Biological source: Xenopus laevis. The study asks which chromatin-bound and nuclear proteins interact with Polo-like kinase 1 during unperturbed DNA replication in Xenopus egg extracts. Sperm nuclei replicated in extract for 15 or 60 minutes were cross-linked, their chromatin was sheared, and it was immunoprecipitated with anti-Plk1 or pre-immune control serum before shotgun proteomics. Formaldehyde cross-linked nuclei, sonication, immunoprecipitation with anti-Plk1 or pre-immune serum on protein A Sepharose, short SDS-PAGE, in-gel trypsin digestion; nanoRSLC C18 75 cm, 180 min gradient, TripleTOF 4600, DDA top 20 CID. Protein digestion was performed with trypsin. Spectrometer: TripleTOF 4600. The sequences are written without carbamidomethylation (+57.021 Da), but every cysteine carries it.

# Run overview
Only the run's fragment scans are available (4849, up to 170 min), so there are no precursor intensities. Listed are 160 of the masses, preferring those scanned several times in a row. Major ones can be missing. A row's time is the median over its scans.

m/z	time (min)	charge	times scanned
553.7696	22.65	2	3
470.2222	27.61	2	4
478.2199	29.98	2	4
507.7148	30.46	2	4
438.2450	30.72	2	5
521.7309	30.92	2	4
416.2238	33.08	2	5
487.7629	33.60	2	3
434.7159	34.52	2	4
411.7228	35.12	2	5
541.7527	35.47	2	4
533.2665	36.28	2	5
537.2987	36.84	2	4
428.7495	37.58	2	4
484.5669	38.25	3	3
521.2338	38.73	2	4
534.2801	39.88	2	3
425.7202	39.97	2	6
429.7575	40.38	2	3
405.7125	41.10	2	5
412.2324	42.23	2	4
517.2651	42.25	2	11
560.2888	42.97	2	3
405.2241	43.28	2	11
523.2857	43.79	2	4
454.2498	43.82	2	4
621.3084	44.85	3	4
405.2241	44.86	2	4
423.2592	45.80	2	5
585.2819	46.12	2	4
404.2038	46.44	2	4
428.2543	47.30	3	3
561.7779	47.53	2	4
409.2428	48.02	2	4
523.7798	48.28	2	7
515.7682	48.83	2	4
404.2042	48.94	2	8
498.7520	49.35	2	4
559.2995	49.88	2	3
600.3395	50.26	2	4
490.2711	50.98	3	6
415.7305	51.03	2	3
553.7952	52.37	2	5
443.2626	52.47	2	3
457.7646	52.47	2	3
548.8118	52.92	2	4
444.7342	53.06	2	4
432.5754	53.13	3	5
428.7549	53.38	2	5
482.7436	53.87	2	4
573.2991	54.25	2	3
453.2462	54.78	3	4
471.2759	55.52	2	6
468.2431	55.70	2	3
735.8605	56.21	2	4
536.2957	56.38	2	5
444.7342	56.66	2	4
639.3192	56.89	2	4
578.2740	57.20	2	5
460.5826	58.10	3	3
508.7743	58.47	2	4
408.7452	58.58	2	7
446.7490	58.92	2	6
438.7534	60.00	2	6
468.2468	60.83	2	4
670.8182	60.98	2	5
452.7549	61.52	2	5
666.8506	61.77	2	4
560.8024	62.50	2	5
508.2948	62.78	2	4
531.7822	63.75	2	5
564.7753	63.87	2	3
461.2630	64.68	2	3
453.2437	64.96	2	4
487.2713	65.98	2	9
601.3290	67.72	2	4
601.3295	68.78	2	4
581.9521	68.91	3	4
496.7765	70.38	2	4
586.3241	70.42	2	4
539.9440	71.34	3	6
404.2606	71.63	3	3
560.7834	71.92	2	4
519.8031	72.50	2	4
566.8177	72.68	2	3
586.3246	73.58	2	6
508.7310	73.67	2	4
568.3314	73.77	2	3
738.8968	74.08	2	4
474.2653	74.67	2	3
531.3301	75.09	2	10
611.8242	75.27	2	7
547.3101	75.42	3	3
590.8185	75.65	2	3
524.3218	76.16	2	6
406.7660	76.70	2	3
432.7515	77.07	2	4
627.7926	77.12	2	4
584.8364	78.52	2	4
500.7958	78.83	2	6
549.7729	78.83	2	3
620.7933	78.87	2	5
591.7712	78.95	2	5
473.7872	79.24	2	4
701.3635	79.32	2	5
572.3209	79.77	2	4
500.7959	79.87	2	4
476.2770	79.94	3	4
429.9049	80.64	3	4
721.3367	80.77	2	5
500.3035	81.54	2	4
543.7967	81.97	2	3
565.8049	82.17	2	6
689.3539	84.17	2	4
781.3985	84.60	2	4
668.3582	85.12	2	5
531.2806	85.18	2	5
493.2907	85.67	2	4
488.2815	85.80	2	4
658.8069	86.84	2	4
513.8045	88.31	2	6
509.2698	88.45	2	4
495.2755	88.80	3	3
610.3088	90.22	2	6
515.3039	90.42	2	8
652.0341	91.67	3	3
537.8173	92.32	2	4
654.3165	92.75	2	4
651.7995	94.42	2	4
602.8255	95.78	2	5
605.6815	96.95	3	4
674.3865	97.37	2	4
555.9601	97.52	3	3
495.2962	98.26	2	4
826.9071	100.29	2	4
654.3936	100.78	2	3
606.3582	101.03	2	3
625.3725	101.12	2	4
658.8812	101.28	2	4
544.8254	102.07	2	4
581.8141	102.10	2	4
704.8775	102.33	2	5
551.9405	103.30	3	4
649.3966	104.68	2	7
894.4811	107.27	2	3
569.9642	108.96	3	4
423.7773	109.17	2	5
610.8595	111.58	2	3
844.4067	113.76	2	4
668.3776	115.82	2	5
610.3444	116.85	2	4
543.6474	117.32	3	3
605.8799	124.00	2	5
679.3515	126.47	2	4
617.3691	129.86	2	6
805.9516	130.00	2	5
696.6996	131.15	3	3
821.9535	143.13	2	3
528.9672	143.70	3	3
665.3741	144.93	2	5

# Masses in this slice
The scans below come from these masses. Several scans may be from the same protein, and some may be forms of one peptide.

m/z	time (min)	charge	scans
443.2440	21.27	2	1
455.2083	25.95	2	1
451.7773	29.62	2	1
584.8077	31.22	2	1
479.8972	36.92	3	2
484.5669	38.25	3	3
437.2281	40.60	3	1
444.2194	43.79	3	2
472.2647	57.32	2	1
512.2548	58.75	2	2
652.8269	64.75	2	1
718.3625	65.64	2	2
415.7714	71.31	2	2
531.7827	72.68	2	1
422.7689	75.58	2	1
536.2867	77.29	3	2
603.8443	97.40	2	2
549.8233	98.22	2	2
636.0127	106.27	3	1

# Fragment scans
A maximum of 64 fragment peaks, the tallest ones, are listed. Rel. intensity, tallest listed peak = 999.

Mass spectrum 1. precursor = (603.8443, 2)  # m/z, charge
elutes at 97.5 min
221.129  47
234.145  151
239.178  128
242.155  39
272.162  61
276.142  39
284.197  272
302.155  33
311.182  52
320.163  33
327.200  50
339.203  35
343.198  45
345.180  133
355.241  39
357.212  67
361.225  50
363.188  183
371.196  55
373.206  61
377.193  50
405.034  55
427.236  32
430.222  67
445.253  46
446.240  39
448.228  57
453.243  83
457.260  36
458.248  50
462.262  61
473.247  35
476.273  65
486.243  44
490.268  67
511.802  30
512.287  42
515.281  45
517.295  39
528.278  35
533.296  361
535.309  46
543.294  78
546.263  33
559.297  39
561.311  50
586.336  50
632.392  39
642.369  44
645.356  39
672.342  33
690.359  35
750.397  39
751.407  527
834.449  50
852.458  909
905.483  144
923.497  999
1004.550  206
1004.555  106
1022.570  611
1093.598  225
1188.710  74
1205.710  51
Assigned peaks:
- y2, 234.145
- internal VAT, 272.162
- b3, 284.197
- internal ATF, 320.163
- internal AVAT, 343.198
- y3-H2O, 345.180
- b4, 355.241
- y3, 363.188
- internal AGIE, 371.196
- y9-H2O++, 453.243
- y4, 476.273
- y5-H2O, 515.281
- y5, 533.296
- y6-H2O, 586.336
- y7, 751.407
- y8-H2O, 834.449
- y8, 852.458
- y9-H2O, 905.483
- y9, 923.497
- y10-H2O, 1004.550
- y10, 1022.570
- y11, 1093.598
Likeliest peptide: LAVATFAGIESK, 99%

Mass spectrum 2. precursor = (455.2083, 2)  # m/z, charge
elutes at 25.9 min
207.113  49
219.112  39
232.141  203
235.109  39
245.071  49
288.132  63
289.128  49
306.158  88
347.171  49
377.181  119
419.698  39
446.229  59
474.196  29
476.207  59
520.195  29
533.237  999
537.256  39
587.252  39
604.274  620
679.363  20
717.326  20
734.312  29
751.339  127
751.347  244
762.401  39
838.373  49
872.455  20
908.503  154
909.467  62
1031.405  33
Assigned peaks:
- internal SF-CO, 207.113
- internal FA, 219.112
- y2, 232.141
- internal SF, 235.109
- b3-H2O, 288.132
- y3, 347.171
- b4, 377.181
- y4, 476.207
- y5, 533.237
- y6-NH3, 587.252
- y6, 604.274
- y7-NH3, 734.312
- y7, 751.339
- y8, 838.373
Likeliest peptide: ASFAGEDGR, 99%

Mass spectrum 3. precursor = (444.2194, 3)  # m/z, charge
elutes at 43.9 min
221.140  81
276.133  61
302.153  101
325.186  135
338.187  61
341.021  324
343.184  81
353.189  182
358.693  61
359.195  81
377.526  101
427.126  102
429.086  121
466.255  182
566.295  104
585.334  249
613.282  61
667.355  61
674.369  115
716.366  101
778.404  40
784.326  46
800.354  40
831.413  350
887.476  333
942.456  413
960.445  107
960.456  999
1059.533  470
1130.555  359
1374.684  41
Assigned peaks:
- y4++, 302.153
- y2, 338.187
- b4-H2O, 353.189
- y5++, 358.693
- y9+++, 377.526
- y6, 831.413
- y7-H2O, 942.456
- y7, 960.456
- y8, 1059.533
- y9, 1130.555
Likeliest peptide: EAAVEDLHQYR, 99%

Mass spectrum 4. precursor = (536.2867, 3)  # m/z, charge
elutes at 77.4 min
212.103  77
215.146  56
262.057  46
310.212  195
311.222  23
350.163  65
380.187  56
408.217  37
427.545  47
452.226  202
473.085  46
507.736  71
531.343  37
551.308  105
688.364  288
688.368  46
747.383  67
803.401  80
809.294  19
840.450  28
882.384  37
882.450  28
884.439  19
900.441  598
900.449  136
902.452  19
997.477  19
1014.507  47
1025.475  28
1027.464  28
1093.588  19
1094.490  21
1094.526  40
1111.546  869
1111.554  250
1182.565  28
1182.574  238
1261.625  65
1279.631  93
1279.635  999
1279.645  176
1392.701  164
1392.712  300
Assigned peaks:
- internal PN, 212.103
- b3-H2O, 310.212
- y4, 452.226
- y9++, 507.736
- y6, 688.364
- y14++, 747.383
- y8, 900.441
- b9-NH3, 902.452
- y10-NH3, 1094.490
- y10, 1111.546
- y11, 1182.565
- y12-H2O, 1261.625
- y12, 1279.631
- y13, 1392.701
Likeliest peptide: ITLPAPNPDHVGGYR, 99%

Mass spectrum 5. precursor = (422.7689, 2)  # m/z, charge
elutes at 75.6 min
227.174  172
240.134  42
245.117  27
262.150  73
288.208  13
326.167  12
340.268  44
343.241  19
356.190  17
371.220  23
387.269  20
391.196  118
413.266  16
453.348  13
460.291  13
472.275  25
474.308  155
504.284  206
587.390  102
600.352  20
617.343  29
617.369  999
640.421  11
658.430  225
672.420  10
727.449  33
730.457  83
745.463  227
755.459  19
Assigned peaks:
- b3-H2O, 240.134
- y2, 288.208
- y3, 387.269
- y4, 474.308
- y5, 587.390
- y6-H2O, 640.421
- y6, 658.430
- y7-H2O, 727.449
- y7, 745.463
Likeliest peptide: VSALSVLR, 99%

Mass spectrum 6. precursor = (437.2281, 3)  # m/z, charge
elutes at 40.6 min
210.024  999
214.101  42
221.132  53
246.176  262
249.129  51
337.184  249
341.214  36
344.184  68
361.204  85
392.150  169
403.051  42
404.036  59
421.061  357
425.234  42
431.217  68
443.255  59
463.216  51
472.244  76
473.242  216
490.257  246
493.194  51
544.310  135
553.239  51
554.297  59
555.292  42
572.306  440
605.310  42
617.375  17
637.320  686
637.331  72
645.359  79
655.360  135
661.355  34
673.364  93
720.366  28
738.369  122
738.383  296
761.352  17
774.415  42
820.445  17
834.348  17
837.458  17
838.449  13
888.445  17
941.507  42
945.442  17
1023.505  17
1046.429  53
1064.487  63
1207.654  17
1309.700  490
Assigned peaks:
- y2, 246.176
- b7++, 337.184
- y3-NH3, 344.184
- y3, 361.204
- prec-H2O+++, 431.217
- y4-H2O, 472.244
- b5, 473.242
- y4, 490.257
- internal TFED, 493.194
- a6, 544.310
- b6-H2O, 554.297
- b6, 572.306
- y5, 637.320
- a7, 645.359
- b7, 673.364
- y6-H2O, 720.366
- y6, 738.369
- y9, 1023.505
- b10, 1064.487
Likeliest peptide: TGKGEVTFEDVK, 99%

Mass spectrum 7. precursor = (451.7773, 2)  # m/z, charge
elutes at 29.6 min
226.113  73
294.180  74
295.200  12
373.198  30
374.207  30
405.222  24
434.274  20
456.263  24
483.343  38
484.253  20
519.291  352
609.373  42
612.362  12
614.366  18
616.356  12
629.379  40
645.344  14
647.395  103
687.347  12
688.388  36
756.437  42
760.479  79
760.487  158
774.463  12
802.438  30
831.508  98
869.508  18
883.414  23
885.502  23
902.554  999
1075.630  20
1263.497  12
Assigned peaks:
- y2, 294.180
- y4, 519.291
- b6, 609.373
- y5, 647.395
- b7, 756.437
- y6, 760.479
- y7, 831.508
Likeliest peptide: AALKPQFK, 99%

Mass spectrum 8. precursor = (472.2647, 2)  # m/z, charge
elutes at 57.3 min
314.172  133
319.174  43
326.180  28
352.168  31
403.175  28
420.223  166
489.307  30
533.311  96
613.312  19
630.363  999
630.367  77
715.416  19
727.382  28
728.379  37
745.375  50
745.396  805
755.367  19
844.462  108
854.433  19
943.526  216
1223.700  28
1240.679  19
Assigned peaks:
- b3, 314.172
- y3, 319.174
- y4, 420.223
- y5, 533.311
- y6, 630.363
- y7-H2O, 727.382
- y7, 745.375
- y8, 844.462
- prec, 943.526
Likeliest peptide: VVDPLTGSR, 99%

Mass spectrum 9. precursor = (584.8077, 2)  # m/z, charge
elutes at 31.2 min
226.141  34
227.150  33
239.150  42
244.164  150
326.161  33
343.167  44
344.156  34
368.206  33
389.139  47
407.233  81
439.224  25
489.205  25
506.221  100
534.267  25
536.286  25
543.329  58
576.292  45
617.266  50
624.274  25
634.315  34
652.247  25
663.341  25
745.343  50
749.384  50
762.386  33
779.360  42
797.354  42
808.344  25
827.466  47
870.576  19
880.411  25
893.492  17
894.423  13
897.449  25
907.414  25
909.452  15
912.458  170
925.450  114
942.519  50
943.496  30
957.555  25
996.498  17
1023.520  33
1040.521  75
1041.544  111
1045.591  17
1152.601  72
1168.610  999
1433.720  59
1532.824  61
Assigned peaks:
- b2-H2O, 239.150
- y2, 244.164
- internal NVE, 343.167
- y3, 407.233
- b4, 534.267
- y4, 536.286
- prec-NH3++, 576.292
- b6-NH3, 745.343
- y6, 749.384
- b6, 762.386
- y7-H2O, 894.423
- a7, 897.449
- b7-H2O, 907.414
- y7, 912.458
- b7, 925.450
- y8, 1040.521
- prec, 1168.610
Likeliest peptide: KQYNVEYPK, 99%

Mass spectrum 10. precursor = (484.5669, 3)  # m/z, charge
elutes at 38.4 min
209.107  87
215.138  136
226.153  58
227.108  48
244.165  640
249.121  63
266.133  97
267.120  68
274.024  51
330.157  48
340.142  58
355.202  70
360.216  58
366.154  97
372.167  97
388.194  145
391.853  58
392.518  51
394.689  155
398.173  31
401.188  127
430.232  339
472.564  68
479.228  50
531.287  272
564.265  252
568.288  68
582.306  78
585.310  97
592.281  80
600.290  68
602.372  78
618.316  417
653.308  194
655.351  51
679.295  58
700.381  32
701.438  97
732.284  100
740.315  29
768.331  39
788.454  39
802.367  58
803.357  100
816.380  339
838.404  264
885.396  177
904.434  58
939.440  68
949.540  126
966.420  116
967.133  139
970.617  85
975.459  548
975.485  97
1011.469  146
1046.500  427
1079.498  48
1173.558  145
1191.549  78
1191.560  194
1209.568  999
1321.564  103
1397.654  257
Assigned peaks:
- internal AH, 209.107
- a2, 215.138
- y2, 244.165
- y3-H2O, 355.202
- b3-H2O, 388.194
- y4, 430.232
- y9-H2O++, 479.228
- y5, 531.287
- y6-H2O, 600.290
- y6, 618.316
- b6-H2O, 653.308
- b7-H2O, 816.380
- y8, 838.404
- y9, 975.459
- y10, 1046.500
- b10, 1079.498
- y11-H2O, 1191.549
- y11, 1209.568
Likeliest peptide: ELYAHGYSTGEPK, 99%

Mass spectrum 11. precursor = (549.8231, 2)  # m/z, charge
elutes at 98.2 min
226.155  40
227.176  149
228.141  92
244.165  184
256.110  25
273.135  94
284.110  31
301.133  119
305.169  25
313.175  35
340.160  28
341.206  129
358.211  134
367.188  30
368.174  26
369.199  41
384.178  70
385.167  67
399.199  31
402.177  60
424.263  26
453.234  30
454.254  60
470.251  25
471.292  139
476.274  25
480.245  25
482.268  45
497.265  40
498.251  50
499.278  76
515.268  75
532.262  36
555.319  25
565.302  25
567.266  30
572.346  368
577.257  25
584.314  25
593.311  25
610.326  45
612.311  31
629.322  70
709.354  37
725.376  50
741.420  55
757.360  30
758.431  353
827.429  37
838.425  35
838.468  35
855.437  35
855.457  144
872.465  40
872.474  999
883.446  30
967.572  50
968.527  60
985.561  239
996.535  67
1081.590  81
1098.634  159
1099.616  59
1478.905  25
Assigned peaks:
- y2-H2O, 226.155
- b2, 227.176
- y2, 244.165
- y3, 358.211
- internal NWT, 402.177
- y4, 471.292
- y5-NH3, 555.319
- y5, 572.346
- b5-H2O, 610.326
- b6, 741.420
- y6, 758.431
- y7-NH3, 855.437
- b7, 855.457
- y7, 872.465
- y8-NH3, 968.527
- y8, 985.561
- prec, 1098.634
Likeliest peptide: ILNWTLNPK, 99%

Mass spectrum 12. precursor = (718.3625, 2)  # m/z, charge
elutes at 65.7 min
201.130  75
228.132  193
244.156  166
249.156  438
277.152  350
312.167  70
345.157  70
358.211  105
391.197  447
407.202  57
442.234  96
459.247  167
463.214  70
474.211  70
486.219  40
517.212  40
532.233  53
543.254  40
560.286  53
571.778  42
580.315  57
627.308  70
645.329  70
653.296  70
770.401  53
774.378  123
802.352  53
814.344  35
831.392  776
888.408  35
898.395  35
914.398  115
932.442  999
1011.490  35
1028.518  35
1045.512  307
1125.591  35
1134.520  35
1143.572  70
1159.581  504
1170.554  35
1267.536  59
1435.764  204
Assigned peaks:
- a2, 249.156
- b2, 277.152
- y3, 358.211
- b3, 391.197
- y8-H2O++, 407.202
- y4-NH3, 442.234
- y11-NH3++, 571.778
- y6-H2O, 627.308
- y6, 645.329
- y7, 774.378
- y8-NH3, 814.344
- y8, 831.392
- y9, 932.442
- y10-NH3, 1028.518
- y10, 1045.512
- y11, 1159.581
Likeliest peptide: YLNLTGEGETNPK, 99%

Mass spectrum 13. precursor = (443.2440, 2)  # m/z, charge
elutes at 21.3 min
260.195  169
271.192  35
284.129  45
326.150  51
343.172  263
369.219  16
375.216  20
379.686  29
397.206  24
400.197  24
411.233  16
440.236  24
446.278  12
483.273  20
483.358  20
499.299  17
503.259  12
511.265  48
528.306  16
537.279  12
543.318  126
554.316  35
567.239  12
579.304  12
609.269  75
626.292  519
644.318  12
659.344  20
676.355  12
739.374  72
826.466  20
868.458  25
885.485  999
Assigned peaks:
- y2, 260.195
- b3-NH3, 326.150
- b3, 343.172
- b5, 511.265
- y5, 543.318
- b6-NH3, 609.269
- b6, 626.292
- b7, 739.374
- prec, 885.485
Likeliest peptide: RADPADLK, 95%

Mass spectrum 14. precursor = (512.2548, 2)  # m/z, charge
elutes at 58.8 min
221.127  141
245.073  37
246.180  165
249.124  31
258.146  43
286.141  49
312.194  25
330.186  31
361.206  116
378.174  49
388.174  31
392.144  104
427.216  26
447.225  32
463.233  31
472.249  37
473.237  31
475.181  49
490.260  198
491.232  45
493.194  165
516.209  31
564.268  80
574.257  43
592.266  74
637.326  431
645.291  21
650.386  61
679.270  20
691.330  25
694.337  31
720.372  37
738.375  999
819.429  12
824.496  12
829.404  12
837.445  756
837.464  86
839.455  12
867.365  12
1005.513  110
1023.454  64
Relative to scan 6, the neutral mass is about 286.17 Da lighter. Shared peaks include scan 6's y2, y3, y4, y5 and y6. Moved by the same mass: scan 6's b6 to 286.141 (b3 here).
Assigned peaks:
- y2, 246.180
- internal TF, 249.124
- a3, 258.146
- b3, 286.141
- y3, 361.206
- y4-H2O, 472.249
- y4-NH3, 473.237
- y4, 490.260
- y5, 637.326
- b6-H2O, 645.291
- y6-H2O, 720.372
- y6, 738.375
- y7-H2O, 819.429
- y7, 837.445
Likeliest peptide: GEVTFEDVK, 99%

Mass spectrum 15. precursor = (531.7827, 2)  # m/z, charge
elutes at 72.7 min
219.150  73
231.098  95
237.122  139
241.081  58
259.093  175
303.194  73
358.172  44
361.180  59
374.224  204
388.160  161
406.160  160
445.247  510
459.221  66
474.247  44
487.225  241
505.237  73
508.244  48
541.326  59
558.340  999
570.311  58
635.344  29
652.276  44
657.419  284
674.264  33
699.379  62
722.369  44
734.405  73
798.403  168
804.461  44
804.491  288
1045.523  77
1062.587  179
Assigned peaks:
- a2, 231.098
- b2-H2O, 241.081
- b2, 259.093
- b3, 406.160
- y4, 445.247
- b4-H2O, 487.225
- b4, 505.237
- y5, 558.340
- y7, 804.461
Likeliest peptide: EEFVLAAQR, 98%

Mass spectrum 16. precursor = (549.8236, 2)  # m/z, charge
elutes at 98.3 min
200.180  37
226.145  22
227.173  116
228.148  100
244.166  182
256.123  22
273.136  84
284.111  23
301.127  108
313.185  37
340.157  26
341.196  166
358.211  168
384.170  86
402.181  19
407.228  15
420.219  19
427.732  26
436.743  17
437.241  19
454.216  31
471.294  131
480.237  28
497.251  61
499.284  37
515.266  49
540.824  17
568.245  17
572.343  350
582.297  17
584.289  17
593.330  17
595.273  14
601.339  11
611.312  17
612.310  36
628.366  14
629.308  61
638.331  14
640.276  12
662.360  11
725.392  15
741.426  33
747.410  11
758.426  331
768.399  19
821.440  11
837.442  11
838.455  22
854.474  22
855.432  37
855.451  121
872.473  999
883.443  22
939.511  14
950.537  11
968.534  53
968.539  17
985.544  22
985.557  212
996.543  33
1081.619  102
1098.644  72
Same precursor as scan 11 and at about the same time. The peaks in common include that scan's b6, y2, y3, y4, y5, y6, y7 and y8.
Assigned peaks:
- b2, 227.173
- y2, 244.166
- y3, 358.211
- internal NWT-H2O, 384.170
- internal NWT, 402.181
- y7-H2O++, 427.732
- y7++, 436.743
- y4, 471.294
- internal LNWT, 515.266
- prec-H2O++, 540.824
- y5, 572.343
- b5-NH3, 611.312
- b6, 741.426
- y6, 758.426
- b7-NH3, 838.455
- y7-NH3, 855.432
- y7, 872.473
- y8-NH3, 968.534
- y8, 985.544
Likeliest peptide: ILNWTLNPK, 99%

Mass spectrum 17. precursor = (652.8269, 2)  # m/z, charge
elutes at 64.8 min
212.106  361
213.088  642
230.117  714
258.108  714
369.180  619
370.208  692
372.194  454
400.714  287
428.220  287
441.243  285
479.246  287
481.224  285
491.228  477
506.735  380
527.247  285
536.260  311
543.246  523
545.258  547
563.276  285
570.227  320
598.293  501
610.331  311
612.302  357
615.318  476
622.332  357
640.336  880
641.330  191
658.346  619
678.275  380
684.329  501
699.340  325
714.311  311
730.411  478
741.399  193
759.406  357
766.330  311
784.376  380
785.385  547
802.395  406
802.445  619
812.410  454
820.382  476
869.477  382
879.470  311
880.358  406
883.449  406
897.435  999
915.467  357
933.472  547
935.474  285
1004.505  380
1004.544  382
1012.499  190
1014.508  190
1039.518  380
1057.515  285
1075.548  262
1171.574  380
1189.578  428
Assigned peaks:
- y2-H2O, 212.106
- y2-NH3, 213.088
- y2, 230.117
- y4, 372.194
- b6-H2O, 543.246
- b9, 820.382
- b10, 933.472
- b11, 1004.505
- b12, 1075.548
- b13-H2O, 1171.574
- b13, 1189.578
Likeliest peptide: SSTPTSTSAIAANP, 90%

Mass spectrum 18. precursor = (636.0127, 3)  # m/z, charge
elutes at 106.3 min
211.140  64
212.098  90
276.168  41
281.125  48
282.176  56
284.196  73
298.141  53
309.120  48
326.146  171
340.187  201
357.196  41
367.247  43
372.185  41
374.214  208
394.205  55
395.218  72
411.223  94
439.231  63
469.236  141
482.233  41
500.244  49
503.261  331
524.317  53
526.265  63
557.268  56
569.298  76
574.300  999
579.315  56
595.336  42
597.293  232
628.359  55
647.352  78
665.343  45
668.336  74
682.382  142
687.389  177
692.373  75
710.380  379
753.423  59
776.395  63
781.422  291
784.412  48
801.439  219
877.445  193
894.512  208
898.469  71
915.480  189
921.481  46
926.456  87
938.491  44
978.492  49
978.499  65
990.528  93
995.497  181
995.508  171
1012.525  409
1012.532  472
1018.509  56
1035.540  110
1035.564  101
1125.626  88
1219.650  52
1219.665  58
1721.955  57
Assigned peaks:
- b3, 282.176
- y3-NH3, 357.196
- y3, 374.214
- internal PLEE, 469.236
- y4, 503.261
- b5, 524.317
- y5-NH3, 557.268
- y5, 574.300
- internal PLEEGA, 597.293
- a7, 682.382
- y6, 687.389
- b7-H2O, 692.373
- b7, 710.380
- a8, 753.423
- b8, 781.422
- y7-NH3, 784.412
- y7, 801.439
- b9, 894.512
- y8, 915.480
- y9-NH3, 995.497
- y9, 1012.525
- y10, 1125.626
- b12, 1219.650
Likeliest peptide: IAPLEEGALPNNLAEAQR, 99%

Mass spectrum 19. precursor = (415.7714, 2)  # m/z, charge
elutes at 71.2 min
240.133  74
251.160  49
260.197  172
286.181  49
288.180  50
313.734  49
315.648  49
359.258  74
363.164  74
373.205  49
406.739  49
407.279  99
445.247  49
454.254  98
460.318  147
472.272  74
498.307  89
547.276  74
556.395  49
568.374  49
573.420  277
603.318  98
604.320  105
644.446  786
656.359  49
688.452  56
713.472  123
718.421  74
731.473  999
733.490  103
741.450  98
Assigned peaks:
- b3-H2O, 240.133
- y2, 260.197
- internal ALT, 286.181
- y4, 460.318
- b5, 472.272
- y6, 644.446
- y7-H2O, 713.472
- y7, 731.473
Likeliest peptide: VSALTVLK, 99%

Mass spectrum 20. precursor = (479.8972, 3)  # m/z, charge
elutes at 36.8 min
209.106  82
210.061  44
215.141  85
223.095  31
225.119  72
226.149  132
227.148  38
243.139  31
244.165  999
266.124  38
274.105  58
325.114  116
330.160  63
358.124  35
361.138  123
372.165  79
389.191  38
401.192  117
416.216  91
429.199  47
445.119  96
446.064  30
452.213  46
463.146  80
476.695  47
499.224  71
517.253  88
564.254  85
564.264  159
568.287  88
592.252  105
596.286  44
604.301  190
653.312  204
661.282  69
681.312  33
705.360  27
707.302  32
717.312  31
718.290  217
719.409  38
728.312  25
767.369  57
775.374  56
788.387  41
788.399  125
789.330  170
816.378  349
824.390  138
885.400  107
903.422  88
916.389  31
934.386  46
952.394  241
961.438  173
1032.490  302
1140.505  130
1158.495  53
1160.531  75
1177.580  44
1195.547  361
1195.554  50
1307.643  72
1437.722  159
Assigned peaks:
- internal AH, 209.106
- a2, 215.141
- b2-H2O, 225.119
- b2, 243.139
- y2, 244.165
- internal TGD, 274.105
- internal STGD, 361.138
- y4, 416.216
- b8-H2O++, 452.213
- y5, 517.253
- b5-H2O, 596.286
- y6, 604.301
- b6-H2O, 653.312
- y7, 767.369
- b7-H2O, 816.378
- y8, 824.390
- b8-H2O, 903.422
- y9, 961.438
- y10, 1032.490
- y11, 1195.547
Likeliest peptide: ELYAHGYSTGDPK, 99%

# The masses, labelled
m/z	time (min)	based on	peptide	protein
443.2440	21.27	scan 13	RADPADLK	slc25a13.L
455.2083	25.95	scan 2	ASFAGEDGR	slc25a13.L
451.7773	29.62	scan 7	AALKPQFK	H+ transporting F1 ATP synthase epsilon subunit (Q6VEU9)
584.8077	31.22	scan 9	KQYNVEYPK	mgst3.L
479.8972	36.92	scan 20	ELYAHGYSTGDPK	a variant or close relative of mgst3.L
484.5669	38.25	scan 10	ELYAHGYSTGEPK	mgst3.L
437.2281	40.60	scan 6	TGKGEVTFEDVK	slc25a13.L
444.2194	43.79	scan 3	EAAVEDLHQYR	pisd.L
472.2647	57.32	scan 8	VVDPLTGSR	mrps17.L
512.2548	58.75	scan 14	GEVTFEDVK	slc25a13.L
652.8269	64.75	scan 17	SSTPTSTSAIAANP	slc25a13.L
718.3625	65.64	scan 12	YLNLTGEGETNPK	slc25a13.L
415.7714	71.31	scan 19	VSALTVLK	slc25a13.L
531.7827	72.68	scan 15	EEFVLAAQR	slc25a13.L
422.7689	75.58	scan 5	VSALSVLR	a variant or close relative of slc25a13.L
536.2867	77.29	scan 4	ITLPAPNPDHVGGYR	slc25a13.L
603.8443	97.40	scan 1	LAVATFAGIESK	slc25a13.L
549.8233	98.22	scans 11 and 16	ILNWTLNPK	mgst3.L
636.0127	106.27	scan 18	IAPLEEGALPNNLAEAQR	slc25a13.L

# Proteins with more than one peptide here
- Scans 1, 2, 4, 5, 6, 12, 13, 14, 15, 17, 18 and 19: 12 peptides of MGC69168 protein (slc25a13.L, Q6PCF1) or of its close relatives.
- Scans 9, 10, 11, 16 and 20: 4 peptides of Glutathione S-transferase 3, mitochondrial (mgst3.L, Q5PQ49) or of its close relatives.